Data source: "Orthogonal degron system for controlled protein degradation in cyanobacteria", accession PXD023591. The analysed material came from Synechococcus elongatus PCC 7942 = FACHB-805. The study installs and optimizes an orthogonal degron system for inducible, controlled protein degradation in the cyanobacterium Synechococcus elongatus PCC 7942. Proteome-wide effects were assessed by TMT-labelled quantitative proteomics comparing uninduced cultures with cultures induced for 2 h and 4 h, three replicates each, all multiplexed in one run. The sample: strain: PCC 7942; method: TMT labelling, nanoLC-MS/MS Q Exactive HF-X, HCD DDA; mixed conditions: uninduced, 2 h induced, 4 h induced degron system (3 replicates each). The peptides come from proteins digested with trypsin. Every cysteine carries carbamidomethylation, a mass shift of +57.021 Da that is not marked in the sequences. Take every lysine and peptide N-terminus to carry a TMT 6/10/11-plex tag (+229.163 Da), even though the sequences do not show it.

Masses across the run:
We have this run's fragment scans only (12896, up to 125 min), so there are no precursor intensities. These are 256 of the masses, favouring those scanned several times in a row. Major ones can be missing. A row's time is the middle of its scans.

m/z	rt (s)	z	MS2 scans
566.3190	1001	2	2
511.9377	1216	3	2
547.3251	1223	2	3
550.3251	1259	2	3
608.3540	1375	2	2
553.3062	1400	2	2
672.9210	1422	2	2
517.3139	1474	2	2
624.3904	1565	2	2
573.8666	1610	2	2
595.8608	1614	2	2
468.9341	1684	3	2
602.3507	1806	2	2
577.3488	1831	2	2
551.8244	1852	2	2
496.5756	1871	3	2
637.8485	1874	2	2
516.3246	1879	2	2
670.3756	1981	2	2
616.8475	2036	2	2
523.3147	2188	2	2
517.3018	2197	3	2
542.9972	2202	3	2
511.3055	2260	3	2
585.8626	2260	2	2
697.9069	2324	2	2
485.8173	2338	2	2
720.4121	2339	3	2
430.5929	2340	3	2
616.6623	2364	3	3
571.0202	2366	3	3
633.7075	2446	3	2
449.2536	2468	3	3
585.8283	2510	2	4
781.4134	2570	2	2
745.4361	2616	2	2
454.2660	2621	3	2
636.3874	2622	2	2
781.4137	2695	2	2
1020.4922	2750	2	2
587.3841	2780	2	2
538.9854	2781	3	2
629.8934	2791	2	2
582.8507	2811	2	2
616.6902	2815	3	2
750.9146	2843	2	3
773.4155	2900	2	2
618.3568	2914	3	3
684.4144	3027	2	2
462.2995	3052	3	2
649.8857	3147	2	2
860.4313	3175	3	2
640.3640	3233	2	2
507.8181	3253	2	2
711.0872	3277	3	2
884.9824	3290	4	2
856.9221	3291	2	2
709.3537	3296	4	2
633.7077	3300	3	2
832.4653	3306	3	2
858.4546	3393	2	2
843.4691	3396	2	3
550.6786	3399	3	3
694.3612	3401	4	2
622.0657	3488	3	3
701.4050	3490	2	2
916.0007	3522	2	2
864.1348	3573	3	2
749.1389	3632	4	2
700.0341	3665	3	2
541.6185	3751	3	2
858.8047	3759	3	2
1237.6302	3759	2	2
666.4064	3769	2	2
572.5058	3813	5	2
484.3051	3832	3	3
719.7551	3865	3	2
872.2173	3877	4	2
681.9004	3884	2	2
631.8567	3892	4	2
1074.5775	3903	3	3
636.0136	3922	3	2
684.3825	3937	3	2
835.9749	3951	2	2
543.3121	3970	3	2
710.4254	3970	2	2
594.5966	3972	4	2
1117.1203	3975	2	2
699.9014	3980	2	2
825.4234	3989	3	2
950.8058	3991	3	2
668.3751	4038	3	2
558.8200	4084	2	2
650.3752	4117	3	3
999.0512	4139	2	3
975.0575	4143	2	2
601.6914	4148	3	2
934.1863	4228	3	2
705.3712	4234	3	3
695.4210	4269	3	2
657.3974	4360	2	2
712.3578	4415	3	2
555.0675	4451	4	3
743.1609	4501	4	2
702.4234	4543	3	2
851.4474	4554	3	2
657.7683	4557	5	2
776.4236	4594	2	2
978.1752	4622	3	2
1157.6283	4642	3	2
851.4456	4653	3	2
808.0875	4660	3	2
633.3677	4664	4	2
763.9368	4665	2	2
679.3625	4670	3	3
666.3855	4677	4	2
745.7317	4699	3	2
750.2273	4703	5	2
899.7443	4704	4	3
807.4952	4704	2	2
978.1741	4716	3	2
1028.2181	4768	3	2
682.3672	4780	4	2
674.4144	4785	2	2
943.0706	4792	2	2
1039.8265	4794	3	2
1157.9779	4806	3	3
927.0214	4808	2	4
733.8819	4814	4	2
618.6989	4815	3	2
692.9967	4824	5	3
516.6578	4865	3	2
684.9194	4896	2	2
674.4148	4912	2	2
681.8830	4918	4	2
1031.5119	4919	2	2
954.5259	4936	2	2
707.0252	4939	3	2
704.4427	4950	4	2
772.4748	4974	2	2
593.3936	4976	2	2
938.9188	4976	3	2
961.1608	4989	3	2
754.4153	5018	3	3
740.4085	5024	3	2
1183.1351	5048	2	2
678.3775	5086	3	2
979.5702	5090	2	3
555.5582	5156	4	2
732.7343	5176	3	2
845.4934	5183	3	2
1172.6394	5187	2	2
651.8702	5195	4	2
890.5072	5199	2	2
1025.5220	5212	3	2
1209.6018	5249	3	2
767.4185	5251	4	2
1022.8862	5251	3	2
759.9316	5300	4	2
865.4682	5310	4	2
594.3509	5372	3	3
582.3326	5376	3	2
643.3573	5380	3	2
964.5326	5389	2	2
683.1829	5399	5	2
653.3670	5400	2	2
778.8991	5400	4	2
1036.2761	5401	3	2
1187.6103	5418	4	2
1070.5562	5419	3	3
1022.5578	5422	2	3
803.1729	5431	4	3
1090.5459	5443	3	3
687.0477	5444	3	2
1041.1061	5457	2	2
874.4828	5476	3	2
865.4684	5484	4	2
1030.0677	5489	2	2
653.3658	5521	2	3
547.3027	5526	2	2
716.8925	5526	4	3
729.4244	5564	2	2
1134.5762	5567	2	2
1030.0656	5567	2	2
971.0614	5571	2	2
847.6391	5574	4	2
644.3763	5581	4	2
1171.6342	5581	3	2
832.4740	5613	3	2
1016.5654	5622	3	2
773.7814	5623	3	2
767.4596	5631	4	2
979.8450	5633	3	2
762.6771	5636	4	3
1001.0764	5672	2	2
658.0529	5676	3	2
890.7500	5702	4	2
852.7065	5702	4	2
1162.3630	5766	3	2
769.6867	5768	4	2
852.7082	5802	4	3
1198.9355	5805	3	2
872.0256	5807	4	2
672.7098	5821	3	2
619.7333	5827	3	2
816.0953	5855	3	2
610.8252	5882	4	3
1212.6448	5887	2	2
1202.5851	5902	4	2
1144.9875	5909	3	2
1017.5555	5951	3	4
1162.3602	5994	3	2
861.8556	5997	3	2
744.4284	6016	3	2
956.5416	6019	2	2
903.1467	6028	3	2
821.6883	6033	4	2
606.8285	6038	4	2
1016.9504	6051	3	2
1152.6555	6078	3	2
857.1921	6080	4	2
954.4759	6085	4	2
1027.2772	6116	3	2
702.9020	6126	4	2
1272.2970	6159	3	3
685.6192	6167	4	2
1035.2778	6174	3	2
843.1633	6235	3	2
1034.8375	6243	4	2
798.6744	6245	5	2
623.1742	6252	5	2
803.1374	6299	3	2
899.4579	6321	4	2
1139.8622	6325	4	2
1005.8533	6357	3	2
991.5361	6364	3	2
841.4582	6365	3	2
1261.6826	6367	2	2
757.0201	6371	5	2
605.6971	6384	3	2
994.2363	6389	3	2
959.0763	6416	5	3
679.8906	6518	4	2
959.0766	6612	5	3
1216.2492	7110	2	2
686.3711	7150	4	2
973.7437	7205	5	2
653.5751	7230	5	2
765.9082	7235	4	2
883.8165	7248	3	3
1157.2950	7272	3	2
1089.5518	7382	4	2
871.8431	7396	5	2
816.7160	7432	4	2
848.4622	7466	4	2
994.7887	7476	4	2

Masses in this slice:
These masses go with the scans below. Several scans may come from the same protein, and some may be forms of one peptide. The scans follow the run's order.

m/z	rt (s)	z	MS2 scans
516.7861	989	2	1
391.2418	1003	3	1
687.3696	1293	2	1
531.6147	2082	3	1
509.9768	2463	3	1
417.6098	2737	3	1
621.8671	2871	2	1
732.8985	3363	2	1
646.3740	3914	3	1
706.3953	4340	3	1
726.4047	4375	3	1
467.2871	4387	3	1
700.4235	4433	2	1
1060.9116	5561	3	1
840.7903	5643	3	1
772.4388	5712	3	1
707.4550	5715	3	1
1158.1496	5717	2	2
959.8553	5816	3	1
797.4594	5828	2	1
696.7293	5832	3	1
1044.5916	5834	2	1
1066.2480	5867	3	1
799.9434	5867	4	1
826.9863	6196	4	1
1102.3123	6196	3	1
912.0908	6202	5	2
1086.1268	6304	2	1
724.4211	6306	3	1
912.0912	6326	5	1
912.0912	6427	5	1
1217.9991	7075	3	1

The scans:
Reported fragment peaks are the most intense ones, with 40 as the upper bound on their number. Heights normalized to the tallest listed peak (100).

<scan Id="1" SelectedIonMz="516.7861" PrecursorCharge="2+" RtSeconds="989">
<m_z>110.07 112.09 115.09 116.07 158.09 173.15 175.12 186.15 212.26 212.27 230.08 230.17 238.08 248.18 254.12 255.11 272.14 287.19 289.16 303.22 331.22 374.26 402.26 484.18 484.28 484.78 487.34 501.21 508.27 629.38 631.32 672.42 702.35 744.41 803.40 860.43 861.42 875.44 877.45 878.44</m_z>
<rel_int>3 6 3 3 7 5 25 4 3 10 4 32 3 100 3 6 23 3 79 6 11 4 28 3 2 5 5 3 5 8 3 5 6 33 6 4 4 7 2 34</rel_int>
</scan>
Match: TAINDNR - firm, 99%
Protein: Type IV pilus assembly protein PilM (Synpcc7942_2453, Q31KD6)
Labelled peaks: y2 (289.16) | b5 (744.41) | whole tag (230.17) | b2 (402.26) | y1 (175.12) | y2-NH3 (272.14) | b1 (331.22) | b4 (629.38) | y1-NH3 (158.09) | y6 (702.35) | imm R-NH3 (112.09) | a1 (303.22) | a3 (487.34) | parent-NH3++ (508.27) | ND internal (230.08) | a2 (374.26) | y4-NH3 (501.21) | y5 (631.32)

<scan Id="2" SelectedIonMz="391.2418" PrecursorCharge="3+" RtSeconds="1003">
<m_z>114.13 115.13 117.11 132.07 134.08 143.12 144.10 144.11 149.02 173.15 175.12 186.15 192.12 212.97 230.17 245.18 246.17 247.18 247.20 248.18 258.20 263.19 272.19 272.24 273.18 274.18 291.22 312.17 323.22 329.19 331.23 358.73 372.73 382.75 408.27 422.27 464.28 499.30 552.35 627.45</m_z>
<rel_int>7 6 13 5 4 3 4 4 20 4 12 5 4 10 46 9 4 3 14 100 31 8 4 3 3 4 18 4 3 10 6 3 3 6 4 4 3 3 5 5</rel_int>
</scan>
Match: RVSTAVPGR - good, 90%
Protein: Type IV pilus assembly protein PilM (Synpcc7942_2453, Q31KD6)
Labelled peaks: whole tag (230.17) | y1 (175.12) | y3 (329.19) | b6++ (422.27) | y3-NH3 (312.17) | y5 (499.30) | b5++ (372.73)

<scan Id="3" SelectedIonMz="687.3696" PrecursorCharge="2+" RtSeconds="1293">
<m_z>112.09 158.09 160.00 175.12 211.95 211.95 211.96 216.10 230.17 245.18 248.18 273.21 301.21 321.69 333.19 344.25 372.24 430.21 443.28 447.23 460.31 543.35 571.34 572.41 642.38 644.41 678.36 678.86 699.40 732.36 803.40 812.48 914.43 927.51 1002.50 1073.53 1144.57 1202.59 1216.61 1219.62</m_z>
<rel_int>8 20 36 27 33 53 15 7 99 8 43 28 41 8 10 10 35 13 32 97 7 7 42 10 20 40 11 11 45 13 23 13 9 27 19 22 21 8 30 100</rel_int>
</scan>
Match: AAAQAGIDNTGR - firm, 99%
Protein: Type IV pilus assembly protein PilM (Synpcc7942_2453, Q31KD6)
Labelled peaks: whole tag (230.17) | y4 (447.23) | b6 (699.40) | b4 (571.34) | b1 (301.21) | b2 (372.24) | b3 (443.28) | a1 (273.21) | y1 (175.12) | b8 (927.51) | y8 (803.40) | y11 (1073.53) | y1-NH3 (158.09) | b5 (642.38) | y10 (1002.50) | b7 (812.48) | y7 (732.36) | y4-NH3 (430.21) | parent-NH3++ (678.86) | parent-H2O++ (678.36) | a2 (344.25) | y3 (333.19) | y9-NH3 (914.43) | imm R-NH3 (112.09) | NT internal (216.10) | a4 (543.35)

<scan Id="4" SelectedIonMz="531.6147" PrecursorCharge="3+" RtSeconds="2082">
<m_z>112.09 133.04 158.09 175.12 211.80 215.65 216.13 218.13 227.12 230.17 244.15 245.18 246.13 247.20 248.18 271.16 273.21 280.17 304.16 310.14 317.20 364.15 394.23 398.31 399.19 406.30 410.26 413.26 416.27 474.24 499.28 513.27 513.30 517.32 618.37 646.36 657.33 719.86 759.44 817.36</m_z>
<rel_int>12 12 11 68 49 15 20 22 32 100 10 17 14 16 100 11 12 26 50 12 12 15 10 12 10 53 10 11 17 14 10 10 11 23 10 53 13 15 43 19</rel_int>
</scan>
Match: SVTELCDEVRR - firm, 99%
Protein: Type IV pilus assembly protein PilM (Synpcc7942_2453, Q31KD6)
Labelled peaks: whole tag (230.17) | y1 (175.12) | b4 (646.36) | b5 (759.44) | y4++ (280.17) | b3 (517.32) | y6-NH3 (817.36) | b2 (416.27) | y3++ (215.65) | y7++ (474.24) | y5-NH3 (657.33) | imm R-NH3 (112.09) | imm C(cam) (133.04) | b1 (317.20) | y4-H2O++ (271.16) | y1-NH3 (158.09) | y3-NH3 (413.26) | a4 (618.37)

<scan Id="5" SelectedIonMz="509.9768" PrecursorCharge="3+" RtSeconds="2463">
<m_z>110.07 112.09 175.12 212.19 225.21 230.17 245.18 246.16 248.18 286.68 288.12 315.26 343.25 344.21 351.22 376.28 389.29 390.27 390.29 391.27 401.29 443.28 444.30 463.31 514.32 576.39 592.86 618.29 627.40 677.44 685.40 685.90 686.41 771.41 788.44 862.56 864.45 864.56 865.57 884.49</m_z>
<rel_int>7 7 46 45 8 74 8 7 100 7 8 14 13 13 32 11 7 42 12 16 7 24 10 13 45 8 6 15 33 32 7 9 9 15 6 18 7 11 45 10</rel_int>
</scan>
Match: NVALLSEQIRR - firm, 99%
Protein: 1-deoxy-D-xylulose 5-phosphate reductoisomerase (dxr, Q31N26)
Labelled peaks: whole tag (230.17) | y1 (175.12) | b3 (514.32) | b4 (627.40) | b2 (443.28) | y6-NH3 (771.41) | b1 (344.21) | y7-NH3 (884.49) | y3 (444.30) | y4++ (286.68) | imm R-NH3 (112.09) | y10++ (592.86) | y6 (788.44)

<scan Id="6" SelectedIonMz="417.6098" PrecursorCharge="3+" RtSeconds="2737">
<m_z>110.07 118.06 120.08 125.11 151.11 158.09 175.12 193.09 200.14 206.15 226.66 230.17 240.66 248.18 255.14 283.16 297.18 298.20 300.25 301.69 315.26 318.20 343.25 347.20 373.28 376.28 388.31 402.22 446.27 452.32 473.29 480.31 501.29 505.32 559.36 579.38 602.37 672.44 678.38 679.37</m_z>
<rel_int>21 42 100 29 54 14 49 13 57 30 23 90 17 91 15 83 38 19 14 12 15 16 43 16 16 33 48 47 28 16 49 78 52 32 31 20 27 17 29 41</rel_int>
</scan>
Match: LHVLLVATR - firm, 99%
Protein: Type IV pilus assembly protein PilM (Synpcc7942_2453, Q31KD6)
Labelled peaks: whole tag (230.17) | b2 (480.31) | y1 (175.12) | b1 (343.25) | y5 (559.36) | y4 (446.27) | imm H (110.07) | b3 (579.38) | b2++ (240.66) | y6 (672.44) | a2 (452.32) | y3 (347.20) | a1 (315.26) | y1-NH3 (158.09)

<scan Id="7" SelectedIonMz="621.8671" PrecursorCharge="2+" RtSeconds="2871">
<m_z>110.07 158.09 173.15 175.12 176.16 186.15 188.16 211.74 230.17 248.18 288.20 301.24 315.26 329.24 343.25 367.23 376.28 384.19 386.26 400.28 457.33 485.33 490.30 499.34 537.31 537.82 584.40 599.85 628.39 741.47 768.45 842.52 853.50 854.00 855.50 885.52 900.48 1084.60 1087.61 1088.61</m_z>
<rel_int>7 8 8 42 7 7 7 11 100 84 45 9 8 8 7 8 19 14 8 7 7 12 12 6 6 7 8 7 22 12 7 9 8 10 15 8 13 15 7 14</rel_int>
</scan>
Match: LGVEITPER - firm, 99%
Protein: Type IV pilus assembly protein PilM (Synpcc7942_2453, Q31KD6)
Labelled peaks: whole tag (230.17) | y1 (175.12) | b4 (628.39) | y3-NH3 (384.19) | y8 (900.48) | b5 (741.47) | b6 (842.52) | a1 (315.26) | y1-NH3 (158.09) | b1 (343.25) | b2 (400.28) | b3 (499.34)

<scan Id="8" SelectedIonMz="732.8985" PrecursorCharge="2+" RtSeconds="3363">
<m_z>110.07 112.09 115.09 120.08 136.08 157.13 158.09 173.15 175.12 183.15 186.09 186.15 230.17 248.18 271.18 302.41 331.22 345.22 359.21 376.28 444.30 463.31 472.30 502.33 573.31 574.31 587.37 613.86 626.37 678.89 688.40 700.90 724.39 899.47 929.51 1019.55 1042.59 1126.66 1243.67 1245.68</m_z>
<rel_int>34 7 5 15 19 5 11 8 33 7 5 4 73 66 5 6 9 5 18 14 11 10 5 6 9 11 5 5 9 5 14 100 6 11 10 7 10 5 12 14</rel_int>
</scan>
Match: unassigned

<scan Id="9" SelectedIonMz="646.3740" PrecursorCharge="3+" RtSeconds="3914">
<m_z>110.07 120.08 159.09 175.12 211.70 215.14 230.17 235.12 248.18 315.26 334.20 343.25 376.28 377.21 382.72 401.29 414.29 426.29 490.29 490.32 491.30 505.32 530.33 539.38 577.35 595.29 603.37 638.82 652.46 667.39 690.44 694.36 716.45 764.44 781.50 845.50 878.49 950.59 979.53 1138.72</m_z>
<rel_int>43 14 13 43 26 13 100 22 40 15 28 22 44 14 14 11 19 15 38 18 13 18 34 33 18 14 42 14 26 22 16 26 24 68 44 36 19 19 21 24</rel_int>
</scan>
Match: M[Oxidation]ILIEITNPHEIIR - firm, 99%
Protein: Cytochrome c oxidase subunit Va (Synpcc7942_1950, Q31LT9)
Labelled peaks: whole tag (230.17) | y6 (764.44) | b5-CH4SO (781.50) | imm H (110.07) | y1 (175.12) | b3 (603.37) | b2 (490.29) | b5 (845.50) | y4 (530.33) | b3-CH4SO (539.38) | y5++ (334.20) | b4-CH4SO (652.46) | b4 (716.45) | y5 (667.39) | PH internal (235.12) | y8 (979.53) | y7 (878.49) | b2-CH4SO (426.29) | b1 (377.21) | y6++ (382.72) | IT internal (215.14) | y3 (401.29)

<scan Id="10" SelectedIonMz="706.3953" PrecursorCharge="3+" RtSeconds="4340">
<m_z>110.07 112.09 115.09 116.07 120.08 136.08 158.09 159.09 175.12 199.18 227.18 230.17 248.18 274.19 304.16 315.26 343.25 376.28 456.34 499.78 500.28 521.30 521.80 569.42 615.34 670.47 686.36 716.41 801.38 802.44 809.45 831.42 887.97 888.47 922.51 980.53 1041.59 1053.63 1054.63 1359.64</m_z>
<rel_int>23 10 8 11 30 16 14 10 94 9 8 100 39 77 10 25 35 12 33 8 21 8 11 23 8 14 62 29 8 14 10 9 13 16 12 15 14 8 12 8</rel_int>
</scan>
Match: ILLTASGGAFRDWPVER - firm, 99%
Protein: 1-deoxy-D-xylulose 5-phosphate reductoisomerase (dxr, Q31N26)
Labelled peaks: whole tag (230.17) | y1 (175.12) | y5 (686.36) | b1 (343.25) | b2 (456.34) | imm F (120.08) | b12++ (716.41) | a1 (315.26) | b3 (569.42) | y4 (500.28) | y16++ 13C (888.47) | b4 (670.47) | y1-NH3 (158.09) | y16++ (887.97) | b13++ (809.45) | y2 (304.16) | imm R-NH3 (112.09) | imm W (159.09) | LL-CO internal (199.18) | y15++ (831.42) | LL internal (227.18) | y6 (801.38) | y12-NH3 (1359.64)

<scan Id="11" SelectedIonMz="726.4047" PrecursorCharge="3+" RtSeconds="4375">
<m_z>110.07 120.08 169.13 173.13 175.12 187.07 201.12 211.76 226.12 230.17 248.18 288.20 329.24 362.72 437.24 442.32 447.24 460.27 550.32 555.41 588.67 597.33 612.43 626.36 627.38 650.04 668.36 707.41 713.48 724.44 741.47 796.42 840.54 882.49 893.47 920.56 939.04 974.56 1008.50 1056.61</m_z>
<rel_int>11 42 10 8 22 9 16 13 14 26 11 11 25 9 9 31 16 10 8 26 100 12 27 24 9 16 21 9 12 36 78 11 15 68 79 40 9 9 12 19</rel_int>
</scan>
Match: VILGEVTDIDPQAHWVR - firm, 99%
Protein: Type 2 NADH dehydrogenase (Synpcc7942_0101, Q31S36)
Labelled peaks: y7 (893.47) | b5 (741.47) | b2 (442.32) | b4 (612.43) | whole tag (230.17) | b3 (555.41) | b1 (329.24) | y1 (175.12) | y5 (668.36) | b8 (1056.61) | y7++ (447.24) | VT internal (201.12) | b6 (840.54) | PQ internal (226.12) | y4 (597.33) | a5 (713.48) | y8 (1008.50) | imm H (110.07) | y6 (796.42) | y3 (460.27) | GE internal (187.07) | VT-CO internal (173.13)

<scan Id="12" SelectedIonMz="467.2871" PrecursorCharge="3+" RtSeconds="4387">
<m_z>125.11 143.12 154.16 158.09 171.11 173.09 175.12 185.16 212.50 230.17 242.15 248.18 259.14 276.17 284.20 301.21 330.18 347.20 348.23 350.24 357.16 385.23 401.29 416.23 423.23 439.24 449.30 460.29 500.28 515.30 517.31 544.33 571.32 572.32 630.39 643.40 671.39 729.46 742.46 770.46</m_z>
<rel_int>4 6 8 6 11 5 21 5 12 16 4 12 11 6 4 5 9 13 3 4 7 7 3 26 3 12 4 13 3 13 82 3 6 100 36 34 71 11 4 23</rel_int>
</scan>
Match: ADVGVVLGLATR - firm, 99%
Protein: Type IV pilus assembly protein PilM (Synpcc7942_2453, Q31KD6)
Labelled peaks: b4 (572.32) | y5 (517.31) | b5 (671.39) | y6 (630.39) | a5 (643.40) | b2 (416.23) | b6 (770.46) | y1 (175.12) | whole tag (230.17) | b3 (515.30) | y3 (347.20) | y4 (460.29) | y7 (729.46) | LG internal (171.11) | y2-NH3 (259.14) | y3-NH3 (330.18) | y1-NH3 (158.09) | LG-CO internal (143.12) | y2 (276.17) | b1 (301.21) | AT internal (173.09) | a6 (742.46) | LGL internal (284.20) | GLA internal (242.15) | a4 (544.33) | y5-NH3 (500.28)

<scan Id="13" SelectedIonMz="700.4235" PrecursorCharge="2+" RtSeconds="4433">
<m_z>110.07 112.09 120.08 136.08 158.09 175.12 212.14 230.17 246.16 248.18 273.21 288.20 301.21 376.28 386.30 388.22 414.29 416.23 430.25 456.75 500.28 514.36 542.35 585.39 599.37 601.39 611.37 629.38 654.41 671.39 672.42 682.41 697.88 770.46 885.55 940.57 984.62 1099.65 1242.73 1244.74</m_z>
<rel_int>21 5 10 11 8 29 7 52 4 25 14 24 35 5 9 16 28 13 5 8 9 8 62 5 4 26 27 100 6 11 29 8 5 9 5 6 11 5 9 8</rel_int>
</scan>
Same neutral mass as scan 12, at another charge. Recurring here: that scan's b1, b2, b5, b6 and y1.
Match: ADVGVVLGLATR - firm, 99%
Protein: Type IV pilus assembly protein PilM (Synpcc7942_2453, Q31KD6)
Labelled peaks: whole tag (230.17) | b1 (301.21) | y1 (175.12) | a1 (273.21) | b2 (416.23) | y10 (984.62) | b5 (671.39) | y5-NH3 (500.28) | b6 (770.46) | y1-NH3 (158.09) | b8 (940.57) | imm R-NH3 (112.09) | y11 (1099.65) | y9 (885.55)

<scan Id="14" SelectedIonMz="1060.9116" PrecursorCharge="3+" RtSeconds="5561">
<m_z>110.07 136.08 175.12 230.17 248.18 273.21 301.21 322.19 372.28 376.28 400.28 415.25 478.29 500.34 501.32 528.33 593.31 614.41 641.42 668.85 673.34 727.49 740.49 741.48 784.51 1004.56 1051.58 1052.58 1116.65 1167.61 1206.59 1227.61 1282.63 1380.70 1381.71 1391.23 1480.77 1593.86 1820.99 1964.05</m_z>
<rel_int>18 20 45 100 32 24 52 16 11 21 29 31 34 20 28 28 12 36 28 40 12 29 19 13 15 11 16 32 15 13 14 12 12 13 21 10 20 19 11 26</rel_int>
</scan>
Match: AVTLLGSTGSIGTQTLDILEQYPDRFR - good, 90%
Protein: 1-deoxy-D-xylulose 5-phosphate reductoisomerase (dxr, Q31N26)
Labelled peaks: whole tag (230.17) | b1 (301.21) | y1 (175.12) | y10++ (668.85) | b4 (614.41) | y3 (478.29) | b5 (727.49) | b2 (400.28) | b3 (501.32) | a1 (273.21) | imm Y (136.08) | y2 (322.19) | b6 (784.51) | b10 (1116.65) | y9-NH3 (1206.59) | y22++ (1227.61) | y4 (593.31) | y5-NH3 (673.34) | a2 (372.28) | y25++ (1391.23)
Likely also present: ANILVVDDSSLYLELAR/2 at m/z 1060.59, with b2 (415.25) | b3 (528.33) | b4 (641.42) | b5 (740.49) | y9 (1051.58) | y12 (1380.70)

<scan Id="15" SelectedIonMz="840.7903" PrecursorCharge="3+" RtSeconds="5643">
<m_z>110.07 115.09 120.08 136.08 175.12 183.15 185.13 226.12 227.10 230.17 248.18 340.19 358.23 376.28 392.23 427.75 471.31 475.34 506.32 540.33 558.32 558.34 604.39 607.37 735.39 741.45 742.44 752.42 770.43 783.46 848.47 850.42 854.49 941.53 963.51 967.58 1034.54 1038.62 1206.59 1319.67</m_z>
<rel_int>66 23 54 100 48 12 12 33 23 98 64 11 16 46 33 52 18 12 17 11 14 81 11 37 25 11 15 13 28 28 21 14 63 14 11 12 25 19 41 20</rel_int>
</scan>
Match: QLSPQALAYLGDALYEFHVR - firm, 99%
Protein: Mini-ribonuclease 3 (mrnC, Q31LB9)
Labelled peaks: imm Y (136.08) | whole tag (230.17) | b3 (558.34) | imm H (110.07) | b6 (854.49) | imm F (120.08) | y1 (175.12) | y10 (1206.59) | PQ internal (226.12) | b5 (783.46) | y8 (1034.54) | y11 (1319.67) | b8 (1038.62) | b2 (471.31) | b1 (358.23) | y6 (850.42) | y4 (558.32) | b7 (967.58) | AL internal (185.13) | y7 (963.51) | b3-H2O (540.33)

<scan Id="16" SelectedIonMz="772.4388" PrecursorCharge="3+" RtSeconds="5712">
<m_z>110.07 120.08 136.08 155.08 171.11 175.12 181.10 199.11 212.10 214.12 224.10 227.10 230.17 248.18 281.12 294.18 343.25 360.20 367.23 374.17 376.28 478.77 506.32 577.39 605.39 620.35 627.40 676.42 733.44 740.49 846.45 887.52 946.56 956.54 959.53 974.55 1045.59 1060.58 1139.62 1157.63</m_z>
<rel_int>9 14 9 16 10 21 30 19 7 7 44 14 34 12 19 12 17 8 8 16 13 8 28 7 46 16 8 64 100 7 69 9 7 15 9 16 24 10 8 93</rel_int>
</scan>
Match: LYVAGPGSALPTLPEFLGQR - firm, 99%
Protein: Type IV pilus assembly protein PilM (Synpcc7942_2453, Q31KD6)
Labelled peaks: b5 (733.44) | y10 (1157.63) | y7 (846.45) | b4 (676.42) | b3 (605.39) | whole tag (230.17) | PT-H2O internal (181.10) | b2 (506.32) | b9 (1045.59) | y1 (175.12) | PT internal (199.11) | b1 (343.25) | PEF internal (374.17) | y5 (620.35) | b8 (974.55) | GP internal (155.08) | b8-H2O (956.54) | PE internal (227.10) | imm F (120.08) | VA internal (171.11) | y9 (1060.58) | b7 (887.52) | y8 (959.53) | imm Y (136.08) | y10-H2O (1139.62) | y3 (360.20) | GPG internal (212.10) | a3 (577.39) | a8 (946.56)

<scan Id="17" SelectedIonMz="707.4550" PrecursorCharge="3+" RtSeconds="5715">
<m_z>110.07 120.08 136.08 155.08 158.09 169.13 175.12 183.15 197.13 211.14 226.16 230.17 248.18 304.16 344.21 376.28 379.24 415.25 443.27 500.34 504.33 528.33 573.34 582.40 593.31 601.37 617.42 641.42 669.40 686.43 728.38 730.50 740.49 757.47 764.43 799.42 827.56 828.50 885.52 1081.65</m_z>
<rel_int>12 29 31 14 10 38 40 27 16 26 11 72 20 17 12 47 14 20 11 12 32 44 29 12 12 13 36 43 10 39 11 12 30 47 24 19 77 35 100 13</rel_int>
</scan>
Match: ETLIAAGPVVLPLLQK - firm, 99%
Protein: 1-deoxy-D-xylulose 5-phosphate reductoisomerase (dxr, Q31N26)
Labelled peaks: b7 (885.52) | y5 (827.56) | whole tag (230.17) | y1 (376.28) | b5 (757.47) | b4 (686.43) | PV-CO internal (169.13) | y3 (617.42) | b6 (828.50) | y2 (504.33) | b3 (573.34) | LP-CO internal (183.15) | LP internal (211.14) | PV internal (197.13) | GP internal (155.08) | b9 (1081.65) | y4 (730.50)

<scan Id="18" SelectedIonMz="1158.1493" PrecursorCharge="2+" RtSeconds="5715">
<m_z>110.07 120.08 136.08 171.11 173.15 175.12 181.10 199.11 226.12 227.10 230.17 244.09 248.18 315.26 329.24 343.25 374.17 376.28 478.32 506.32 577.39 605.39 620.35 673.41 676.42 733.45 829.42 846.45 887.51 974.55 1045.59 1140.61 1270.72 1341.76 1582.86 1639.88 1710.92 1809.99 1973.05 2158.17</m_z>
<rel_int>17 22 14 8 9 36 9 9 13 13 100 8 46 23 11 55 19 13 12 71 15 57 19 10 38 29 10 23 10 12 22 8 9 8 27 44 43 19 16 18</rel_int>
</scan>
The same neutral mass as scan 16, in a different charge state and at about the same time. Shared peaks include scan 16's b3, b4, b5, b8, b9, y1, y5 and y7.
Match: LYVAGPGSALPTLPEFLGQR - firm, 99%
Protein: Type IV pilus assembly protein PilM (Synpcc7942_2453, Q31KD6)
Labelled peaks: whole tag (230.17) | b2 (506.32) | b3 (605.39) | b1 (343.25) | y16 (1639.88) | y17 (1710.92) | b4 (676.42) | y1 (175.12) | b5 (733.45) | y15 (1582.86) | a1 (315.26) | y7 (846.45) | imm F (120.08) | b9 (1045.59) | y5 (620.35) | y18 (1809.99) | PEF internal (374.17) | y19 (1973.05) | a3 (577.39) | imm Y (136.08) | PE internal (227.10) | AGP internal (226.12) | b8 (974.55) | a2 (478.32) | y7-NH3 (829.42) | y11 (1270.72) | PT-H2O internal (181.10) | PT internal (199.11) | y10-NH3 (1140.61) | y12 (1341.76) | VA internal (171.11)

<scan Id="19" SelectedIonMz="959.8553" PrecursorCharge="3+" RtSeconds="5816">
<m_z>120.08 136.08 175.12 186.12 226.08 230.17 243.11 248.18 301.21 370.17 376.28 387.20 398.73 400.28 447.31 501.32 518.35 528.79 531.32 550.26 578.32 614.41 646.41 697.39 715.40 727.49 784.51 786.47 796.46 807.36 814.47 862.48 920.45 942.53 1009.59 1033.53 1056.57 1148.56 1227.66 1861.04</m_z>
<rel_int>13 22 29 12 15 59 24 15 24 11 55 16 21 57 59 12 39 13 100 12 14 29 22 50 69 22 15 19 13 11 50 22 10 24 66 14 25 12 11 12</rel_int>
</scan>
Against scan 14, the neutral mass is about 303.17 Da lighter. Shared peaks include that scan's b1, b2, b3, b4, b5, b6 and y1.
Match: AVTLLGSTGSIGTQTLDILEQYPDR - firm, 99%
Protein: 1-deoxy-D-xylulose 5-phosphate reductoisomerase (dxr, Q31N26)
Labelled peaks: whole tag (230.17) | b2 (400.28) | y1 (175.12) | b4 (614.41) | b1 (301.21) | b5 (727.49) | imm Y (136.08) | y3 (387.20) | b6 (784.51) | y8 (1033.53) | b3 (501.32) | y9 (1148.56) | y4 (550.26) | y3-NH3 (370.17) | y6 (807.36) | y7 (920.45)

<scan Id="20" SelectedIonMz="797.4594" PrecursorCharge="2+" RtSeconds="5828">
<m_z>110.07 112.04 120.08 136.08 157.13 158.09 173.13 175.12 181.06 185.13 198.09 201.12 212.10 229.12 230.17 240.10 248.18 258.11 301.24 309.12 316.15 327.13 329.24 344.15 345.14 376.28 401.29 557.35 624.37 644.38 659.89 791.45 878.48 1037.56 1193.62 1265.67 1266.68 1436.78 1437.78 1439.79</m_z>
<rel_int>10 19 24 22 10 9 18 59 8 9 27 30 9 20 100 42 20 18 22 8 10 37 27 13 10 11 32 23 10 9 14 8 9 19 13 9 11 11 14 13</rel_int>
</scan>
Match: VLDSFSLSDLLR - firm, 99%
Protein: Type IV pilus assembly protein PilM (Synpcc7942_2453, Q31KD6)
Labelled peaks: whole tag (230.17) | y1 (175.12) | y3 (401.29) | b1 (329.24) | imm F (120.08) | b3 (557.35) | a1 (301.24) | y9 (1037.56) | b9 (1193.62) | y11 13C (1266.68) | LDS internal (316.15) | b4 (644.38) | y1-NH3 (158.09) | b6 (878.48) | y11 (1265.67) | b5 (791.45)

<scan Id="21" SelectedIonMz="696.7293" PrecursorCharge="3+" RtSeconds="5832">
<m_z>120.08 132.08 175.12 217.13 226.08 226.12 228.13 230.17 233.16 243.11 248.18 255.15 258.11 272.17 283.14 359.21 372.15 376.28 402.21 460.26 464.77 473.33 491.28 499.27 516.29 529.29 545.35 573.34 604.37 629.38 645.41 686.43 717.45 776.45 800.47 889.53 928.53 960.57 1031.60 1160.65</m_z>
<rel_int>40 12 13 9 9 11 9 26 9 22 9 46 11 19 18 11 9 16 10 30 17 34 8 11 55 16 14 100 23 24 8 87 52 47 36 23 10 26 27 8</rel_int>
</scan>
Match: ETLINQEAALFLPFPR - firm, 99%
Protein: Type IV pilus assembly protein PilM (Synpcc7942_2453, Q31KD6)
Labelled peaks: b3 (573.34) | b4 (686.43) | y4 (516.29) | y6 (776.45) | y2-NH3 (255.15) | imm F (120.08) | b5 (800.47) | b2 (460.26) | y9 (1031.60) | whole tag (230.17) | y8 (960.57) | y5 (629.38) | y7 (889.53) | NQ internal (243.11) | y2 (272.17) | a3 (545.35) | y1 (175.12) | y4-NH3 (499.27) | b1 (359.21) | QE internal (258.11) | b6 (928.53) | y3-NH3 (402.21) | NQE internal (372.15) | IN internal (228.13) | y10 (1160.65)

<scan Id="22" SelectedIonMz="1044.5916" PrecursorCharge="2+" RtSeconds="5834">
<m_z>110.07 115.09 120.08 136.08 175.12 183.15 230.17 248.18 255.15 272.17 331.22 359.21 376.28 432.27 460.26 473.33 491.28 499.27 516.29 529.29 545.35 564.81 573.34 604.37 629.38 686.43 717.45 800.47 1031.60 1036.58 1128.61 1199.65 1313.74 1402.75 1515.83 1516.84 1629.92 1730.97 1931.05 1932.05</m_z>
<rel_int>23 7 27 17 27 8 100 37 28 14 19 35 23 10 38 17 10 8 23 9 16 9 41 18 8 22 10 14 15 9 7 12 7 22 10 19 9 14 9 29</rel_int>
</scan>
Same neutral mass as scan 21, at another charge and at about the same time. Shared peaks include that scan's b3, b4, b5, y1, y2, y4, y5 and y9.
Match: ETLINQEAALFLPFPR - firm, 99%
Protein: Type IV pilus assembly protein PilM (Synpcc7942_2453, Q31KD6)
Labelled peaks: whole tag (230.17) | b3 (573.34) | b2 (460.26) | b1 (359.21) | y2-NH3 (255.15) | y1 (175.12) | imm F (120.08) | y4 (516.29) | b4 (686.43) | y12 (1402.75) | a1 (331.22) | a3 (545.35) | y9 (1031.60) | b5 (800.47) | y2 (272.17) | b9 (1199.65) | a2 (432.27) | y13 (1515.83) | y4-NH3 (499.27) | y5 (629.38) | b8 (1128.61)

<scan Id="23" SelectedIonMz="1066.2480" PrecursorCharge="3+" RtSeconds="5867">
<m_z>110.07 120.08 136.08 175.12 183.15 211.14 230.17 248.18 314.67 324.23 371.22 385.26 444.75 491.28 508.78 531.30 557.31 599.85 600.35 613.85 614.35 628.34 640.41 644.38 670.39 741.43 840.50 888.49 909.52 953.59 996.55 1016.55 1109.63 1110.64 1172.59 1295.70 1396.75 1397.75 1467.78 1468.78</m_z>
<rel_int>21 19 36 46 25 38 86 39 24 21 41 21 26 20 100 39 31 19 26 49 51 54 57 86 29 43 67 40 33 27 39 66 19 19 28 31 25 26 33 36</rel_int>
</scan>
Match: NFHLFQPLLYQVATGEISPGDIAAPLR - firm, 99%
Protein: Type 2 NADH dehydrogenase (Synpcc7942_0101, Q31S36)
Labelled peaks: b6++ (508.78) | whole tag (230.17) | b6 (1016.55) | y6 (640.41) | b3 (628.34) | b8++ 13C (614.35) | b8++ (613.85) | y1 (175.12) | b4 (741.43) | b4++ (371.22) | b5 (888.49) | y10 (996.55) | PL internal (211.14) | imm Y (136.08) | y15 13C (1468.78) | y9 (909.52) | y15 (1467.78) | y13 (1295.70) | b7++ (557.31) | b9++ (670.39) | a3 (600.35) | b5++ (444.75) | b24-H2O++ (1397.75) | PL-CO internal (183.15) | y14 (1396.75) | b3++ (314.67) | y3 (385.26) | PLL internal (324.23) | imm H (110.07) | b2 (491.28) | y11 13C (1110.64) | y11 (1109.63) | imm F (120.08)

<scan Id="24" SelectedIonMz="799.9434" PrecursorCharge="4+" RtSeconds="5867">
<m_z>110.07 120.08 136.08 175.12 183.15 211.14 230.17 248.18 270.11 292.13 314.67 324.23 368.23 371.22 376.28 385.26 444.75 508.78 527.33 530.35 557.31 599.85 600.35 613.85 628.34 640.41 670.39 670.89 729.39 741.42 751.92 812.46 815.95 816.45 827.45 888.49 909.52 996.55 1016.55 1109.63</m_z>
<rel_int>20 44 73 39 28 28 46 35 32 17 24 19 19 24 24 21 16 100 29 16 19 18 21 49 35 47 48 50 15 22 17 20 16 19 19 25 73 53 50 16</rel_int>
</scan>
Same neutral mass as scan 23, at another charge and at about the same time. The peaks in common include scan 23's b8++, b9++, y1, y3, y6, y9, y10 and y11.
Match: NFHLFQPLLYQVATGEISPGDIAAPLR - firm, 99%
Protein: Type 2 NADH dehydrogenase (Synpcc7942_0101, Q31S36)
Labelled peaks: b6++ (508.78) | y9 (909.52) | imm Y (136.08) | y10 (996.55) | b9++ 13C (670.89) | b6 (1016.55) | b8++ (613.85) | b9++ (670.39) | y6 (640.41) | whole tag (230.17) | imm F (120.08) | y1 (175.12) | b3 (628.34) | PGD internal (270.11) | y5 (527.33) | PL internal (211.14) | PL-CO internal (183.15) | b5 (888.49) | b3++ (314.67) | b4++ (371.22) | b4 (741.42) | y3 (385.26) | a3 (600.35) | imm H (110.07) | y8 (812.46) | b7++ (557.31) | b11++ 13C (816.45) | PLL internal (324.23) | y3-NH3 (368.23) | YQ internal (292.13) | b10++ (751.92) | b5++ (444.75) | b11++ (815.95) | y11 (1109.63)

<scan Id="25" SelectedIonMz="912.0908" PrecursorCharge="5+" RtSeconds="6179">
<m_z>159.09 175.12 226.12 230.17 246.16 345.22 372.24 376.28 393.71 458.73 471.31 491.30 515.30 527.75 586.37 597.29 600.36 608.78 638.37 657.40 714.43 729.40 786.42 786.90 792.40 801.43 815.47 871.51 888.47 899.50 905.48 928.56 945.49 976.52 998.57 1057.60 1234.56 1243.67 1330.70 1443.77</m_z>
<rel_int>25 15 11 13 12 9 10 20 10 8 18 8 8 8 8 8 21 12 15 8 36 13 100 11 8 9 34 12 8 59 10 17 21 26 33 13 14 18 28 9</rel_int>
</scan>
Match: DWTEPEALQLEQIADTLALGRSLDQQNQLLQQQLQHR - tentative, 60%
Protein: histidine kinase (sel0017, Q8GMS1), if the peptide is right
Labelled peaks: imm W (159.09) | y15++ (945.49) | y1 (175.12) | whole tag (230.17) | y6-NH3 (792.40)

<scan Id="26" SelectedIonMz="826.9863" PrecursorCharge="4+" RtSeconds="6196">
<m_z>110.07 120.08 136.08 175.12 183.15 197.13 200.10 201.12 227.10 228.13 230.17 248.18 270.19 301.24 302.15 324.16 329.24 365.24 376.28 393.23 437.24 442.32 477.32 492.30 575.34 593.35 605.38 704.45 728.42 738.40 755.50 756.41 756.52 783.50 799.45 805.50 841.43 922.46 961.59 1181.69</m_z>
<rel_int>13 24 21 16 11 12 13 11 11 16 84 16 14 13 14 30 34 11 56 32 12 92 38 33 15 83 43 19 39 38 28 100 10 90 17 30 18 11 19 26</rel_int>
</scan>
Match: VLPPFPPELSAQAQVQLEGLGVTVQTK - good, 90%
Protein: Type 2 NADH dehydrogenase (Synpcc7942_0101, Q31S36)
Labelled peaks: b2 (442.32) | b5 (783.50) | whole tag (230.17) | y1 (376.28) | y3 (605.38) | y2 (477.32) | b1 (329.24) | y5 (805.50) | PPE internal (324.16) | a5 (755.50) | imm F (120.08) | y7 (961.59) | y4 (704.45) | GLG internal (228.13) | a1 (301.24) | PPEL internal (437.24)

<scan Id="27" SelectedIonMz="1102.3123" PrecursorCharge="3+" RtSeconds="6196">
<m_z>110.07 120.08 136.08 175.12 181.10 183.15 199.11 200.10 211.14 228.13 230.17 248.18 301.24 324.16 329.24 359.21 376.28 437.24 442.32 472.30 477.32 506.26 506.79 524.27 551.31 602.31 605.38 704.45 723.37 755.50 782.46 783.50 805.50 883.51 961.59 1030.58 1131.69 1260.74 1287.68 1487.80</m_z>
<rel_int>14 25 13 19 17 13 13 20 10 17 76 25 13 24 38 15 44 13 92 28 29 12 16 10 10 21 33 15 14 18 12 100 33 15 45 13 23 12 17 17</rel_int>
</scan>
Same neutral mass as scan 26, at another charge and at about the same time. Recurring here: scan 26's b2, b5, y1, y2, y3, y4, y5 and y7.
Match: VLPPFPPELSAQAQVQLEGLGVTVQTK - good, 90%
Protein: Type 2 NADH dehydrogenase (Synpcc7942_0101, Q31S36)
Labelled peaks: b5 (783.50) | b2 (442.32) | whole tag (230.17) | y7 (961.59) | y1 (376.28) | b1 (329.24) | y3 (605.38) | y5 (805.50) | y2 (477.32) | y7-H2O++ (472.30) | imm F (120.08) | PPE internal (324.16) | y9 (1131.69) | AQ internal (200.10) | a5 (755.50) | QV internal (228.13) | y4 (704.45) | a1 (301.24) | LP-CO internal (183.15) | PPEL internal (437.24) | y10 (1260.74) | LP internal (211.14) | PPELS internal (524.27)

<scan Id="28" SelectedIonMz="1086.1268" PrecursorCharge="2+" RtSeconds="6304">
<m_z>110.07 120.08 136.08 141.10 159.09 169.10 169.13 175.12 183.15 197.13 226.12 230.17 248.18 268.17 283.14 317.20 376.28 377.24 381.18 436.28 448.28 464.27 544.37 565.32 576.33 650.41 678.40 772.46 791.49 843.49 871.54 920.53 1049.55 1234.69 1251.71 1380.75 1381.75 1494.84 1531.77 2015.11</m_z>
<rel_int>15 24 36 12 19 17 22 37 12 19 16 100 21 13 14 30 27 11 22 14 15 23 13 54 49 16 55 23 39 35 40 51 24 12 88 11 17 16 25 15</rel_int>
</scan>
Match: SFTLLEPPADLLSQALAR - good, 90%
Protein: Type IV pilus assembly protein PilM (Synpcc7942_2453, Q31KD6)
Labelled peaks: whole tag (230.17) | y12 (1251.71) | b4 (678.40) | b3 (565.32) | b6 (920.53) | y8 (871.54) | b5 (791.49) | y1 (175.12) | b1 (317.20) | imm F (120.08) | b2 (464.27) | PPAD internal (381.18) | PA internal (169.10) | y13 13C (1381.75) | a4 (650.41) | a2 (436.28) | PA-CO internal (141.10) | y12-NH3 (1234.69) | y13 (1380.75)

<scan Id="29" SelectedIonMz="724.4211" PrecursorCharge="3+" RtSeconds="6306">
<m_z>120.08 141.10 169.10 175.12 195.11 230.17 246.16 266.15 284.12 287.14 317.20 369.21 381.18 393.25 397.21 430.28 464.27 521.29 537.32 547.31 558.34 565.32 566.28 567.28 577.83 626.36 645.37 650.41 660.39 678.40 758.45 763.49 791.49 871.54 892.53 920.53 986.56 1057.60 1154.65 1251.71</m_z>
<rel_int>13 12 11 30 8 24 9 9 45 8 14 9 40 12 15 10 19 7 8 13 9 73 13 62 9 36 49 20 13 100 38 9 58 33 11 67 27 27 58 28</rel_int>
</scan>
Same neutral mass as scan 28, at another charge and at about the same time. The peaks in common include scan 28's b2, b3, b4, b5, b6, y1, y8 and y12.
Match: SFTLLEPPADLLSQALAR - good, 90%
Protein: Type IV pilus assembly protein PilM (Synpcc7942_2453, Q31KD6)
Labelled peaks: b4 (678.40) | b3 (565.32) | b6 (920.53) | b5 (791.49) | y11 (1154.65) | y6 (645.37) | PAD internal (284.12) | PPAD internal (381.18) | y7 (758.45) | y12++ (626.36) | y8 (871.54) | y1 (175.12) | y12 (1251.71) | y10 (1057.60) | y9 (986.56) | whole tag (230.17) | a4 (650.41) | b2 (464.27) | PADL internal (397.21) | b1 (317.20) | b4-H2O (660.39) | imm F (120.08) | b3-H2O (547.31) | PA-CO internal (141.10) | PA internal (169.10) | a6 (892.53) | y4 (430.28) | PPA internal (266.15) | a5 (763.49) | y11++ (577.83) | y5 (558.34) | y2 (246.16) | a3 (537.32) | PP internal (195.11) | SQA internal (287.14)

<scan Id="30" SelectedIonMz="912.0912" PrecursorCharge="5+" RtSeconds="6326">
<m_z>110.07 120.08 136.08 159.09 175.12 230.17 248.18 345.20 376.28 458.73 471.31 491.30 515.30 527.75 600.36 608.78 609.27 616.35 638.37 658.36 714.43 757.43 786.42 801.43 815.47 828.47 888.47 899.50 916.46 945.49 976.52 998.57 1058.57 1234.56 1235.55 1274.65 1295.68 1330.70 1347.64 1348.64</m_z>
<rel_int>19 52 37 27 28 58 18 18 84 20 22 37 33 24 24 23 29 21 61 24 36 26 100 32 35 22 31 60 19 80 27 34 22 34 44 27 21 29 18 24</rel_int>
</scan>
Match: DWTEPEALQLEQIADTLALGRSLDQQNQLLQQQLQHR - tentative, 55%
Protein: histidine kinase (sel0017, Q8GMS1), if the peptide is right
Labelled peaks: y15++ (945.49) | whole tag (230.17) | y1 (175.12) | imm W (159.09) | y17-NH3++ (1058.57) | imm H (110.07) | b1 (345.20)

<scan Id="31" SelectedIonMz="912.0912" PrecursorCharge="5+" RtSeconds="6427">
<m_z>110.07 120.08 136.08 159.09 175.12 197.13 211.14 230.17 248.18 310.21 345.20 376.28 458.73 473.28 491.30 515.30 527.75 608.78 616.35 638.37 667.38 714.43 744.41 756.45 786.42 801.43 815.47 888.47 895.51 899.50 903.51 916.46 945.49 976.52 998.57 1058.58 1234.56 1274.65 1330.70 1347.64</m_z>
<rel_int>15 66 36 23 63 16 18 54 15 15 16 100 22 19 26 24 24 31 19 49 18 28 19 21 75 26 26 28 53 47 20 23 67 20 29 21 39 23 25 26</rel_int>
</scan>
Match: DWTEPEALQLEQIADTLALGRSLDQQNQLLQQQLQHR - tentative, 50%
Protein: histidine kinase (sel0017, Q8GMS1), if the peptide is right
Labelled peaks: y15++ (945.49) | y1 (175.12) | whole tag (230.17) | imm W (159.09) | b1 (345.20) | imm H (110.07)
Likely also present: NGITQGDCSAIISELGSYFDK/3 at m/z 911.80, with y1 (376.28) | y2 (491.30) | y3 (638.37) | y4 (801.43) | y5 (888.47) | y7 (1058.58) | y9 (1274.65)

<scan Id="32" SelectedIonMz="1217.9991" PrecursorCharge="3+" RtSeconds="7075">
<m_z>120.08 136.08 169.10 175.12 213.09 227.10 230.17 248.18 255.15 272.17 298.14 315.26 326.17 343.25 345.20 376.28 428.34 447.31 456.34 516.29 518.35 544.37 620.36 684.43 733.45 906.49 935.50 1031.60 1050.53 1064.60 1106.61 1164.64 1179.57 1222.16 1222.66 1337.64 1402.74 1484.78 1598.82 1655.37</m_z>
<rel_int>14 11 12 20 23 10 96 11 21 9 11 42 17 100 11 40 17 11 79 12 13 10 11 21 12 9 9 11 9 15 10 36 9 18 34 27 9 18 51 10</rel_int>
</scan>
Against scan 22, the neutral mass is about 1563.81 Da heavier. Recurring here: that scan's y1, y2, y4, y9 and y12.
Match: LLPMPAELDDAELRETLINQEAALFLPFPR - good, 90%
Protein: Type IV pilus assembly protein PilM (Synpcc7942_2453, Q31KD6)
Labelled peaks: b1 (343.25) | whole tag (230.17) | b2 (456.34) | y28++ (1598.82) | a1 (315.26) | y20++ (1164.64) | y21++ 13C (1222.66) | y2-NH3 (255.15) | b4 (684.43) | y1 (175.12) | y21++ (1222.16) | y26++ (1484.78) | a2 (428.34) | y18++ (1064.60) | imm F (120.08) | PA internal (169.10) | y4 (516.29) | y9 (1031.60) | PAE internal (298.14) | y29++ (1655.37) | y12 (1402.74) | y2 (272.17)

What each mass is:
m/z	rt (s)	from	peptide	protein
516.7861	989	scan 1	TAINDNR	Type IV pilus assembly protein PilM (Q31KD6)
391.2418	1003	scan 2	RVSTAVPGR	Type IV pilus assembly protein PilM (Q31KD6)
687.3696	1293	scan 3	AAAQAGIDNTGR	Type IV pilus assembly protein PilM (Q31KD6)
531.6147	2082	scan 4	SVTELCDEVRR	Type IV pilus assembly protein PilM (Q31KD6)
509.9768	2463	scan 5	NVALLSEQIRR	dxr
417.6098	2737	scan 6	LHVLLVATR	Type IV pilus assembly protein PilM (Q31KD6)
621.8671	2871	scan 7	LGVEITPER	Type IV pilus assembly protein PilM (Q31KD6)
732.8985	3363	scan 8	unassigned	-
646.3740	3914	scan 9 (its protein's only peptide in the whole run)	M[Oxidation]ILIEITNPHEIIR	Cytochrome c oxidase subunit Va (Q31LT9) (rests on one peptide)
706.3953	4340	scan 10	ILLTASGGAFRDWPVER	dxr
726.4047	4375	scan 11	VILGEVTDIDPQAHWVR	Type 2 NADH dehydrogenase (Q31S36)
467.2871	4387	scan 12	ADVGVVLGLATR	Type IV pilus assembly protein PilM (Q31KD6)
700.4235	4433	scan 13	ADVGVVLGLATR	Type IV pilus assembly protein PilM (Q31KD6)
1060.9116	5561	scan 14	AVTLLGSTGSIGTQTLDILEQYPDRFR	dxr
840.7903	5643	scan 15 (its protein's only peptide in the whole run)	QLSPQALAYLGDALYEFHVR	mrnC (rests on one peptide)
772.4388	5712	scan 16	LYVAGPGSALPTLPEFLGQR	Type IV pilus assembly protein PilM (Q31KD6)
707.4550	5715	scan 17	ETLIAAGPVVLPLLQK	dxr
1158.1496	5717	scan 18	LYVAGPGSALPTLPEFLGQR	Type IV pilus assembly protein PilM (Q31KD6)
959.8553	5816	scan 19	AVTLLGSTGSIGTQTLDILEQYPDR	dxr
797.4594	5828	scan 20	VLDSFSLSDLLR	Type IV pilus assembly protein PilM (Q31KD6)
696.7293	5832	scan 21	ETLINQEAALFLPFPR	Type IV pilus assembly protein PilM (Q31KD6)
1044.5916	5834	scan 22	ETLINQEAALFLPFPR	Type IV pilus assembly protein PilM (Q31KD6)
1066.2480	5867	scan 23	NFHLFQPLLYQVATGEISPGDIAAPLR	Type 2 NADH dehydrogenase (Q31S36)
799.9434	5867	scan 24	NFHLFQPLLYQVATGEISPGDIAAPLR	Type 2 NADH dehydrogenase (Q31S36)
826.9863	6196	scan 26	VLPPFPPELSAQAQVQLEGLGVTVQTK	Type 2 NADH dehydrogenase (Q31S36)
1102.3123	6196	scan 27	VLPPFPPELSAQAQVQLEGLGVTVQTK	Type 2 NADH dehydrogenase (Q31S36)
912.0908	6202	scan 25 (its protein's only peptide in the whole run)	DWTEPEALQLEQIADTLALGRSLDQQNQLLQQQLQHR (uncertain)	histidine kinase (Q8GMS1), if the peptide is right (rests on one peptide)
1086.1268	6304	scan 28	SFTLLEPPADLLSQALAR	Type IV pilus assembly protein PilM (Q31KD6)
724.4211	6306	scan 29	SFTLLEPPADLLSQALAR	Type IV pilus assembly protein PilM (Q31KD6)
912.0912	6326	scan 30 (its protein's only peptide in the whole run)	DWTEPEALQLEQIADTLALGRSLDQQNQLLQQQLQHR (uncertain)	histidine kinase (Q8GMS1), if the peptide is right (rests on one peptide)
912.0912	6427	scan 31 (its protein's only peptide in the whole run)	DWTEPEALQLEQIADTLALGRSLDQQNQLLQQQLQHR (uncertain)	histidine kinase (Q8GMS1), if the peptide is right (rests on one peptide)
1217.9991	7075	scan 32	LLPMPAELDDAELRETLINQEAALFLPFPR	Type IV pilus assembly protein PilM (Q31KD6)

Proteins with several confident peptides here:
- Scans 1, 2, 3, 4, 6, 7, 12, 13, 16, 18, 20, 21, 22, 28, 29 and 32: 12 peptides of Type IV pilus assembly protein PilM (Synpcc7942_2453, Q31KD6). These scans cover residues 16-24, 57-75, 80-88, 94-123, 145-153, 234-245, 254-282, 299-318 and 346-357 of its 359 residues.
- Scans 5, 10, 14, 17 and 19: 5 peptides of 1-deoxy-D-xylulose 5-phosphate reductoisomerase (dxr, Q31N26). These scans cover residues 3-29, 38-48, 126-141 and 181-197 of its 402 residues.
- Scans 11, 23, 24, 26 and 27: 3 peptides of Type 2 NADH dehydrogenase (Synpcc7942_0101, Q31S36). These scans cover residues 40-66, 77-93 and 209-235 of its 444 residues.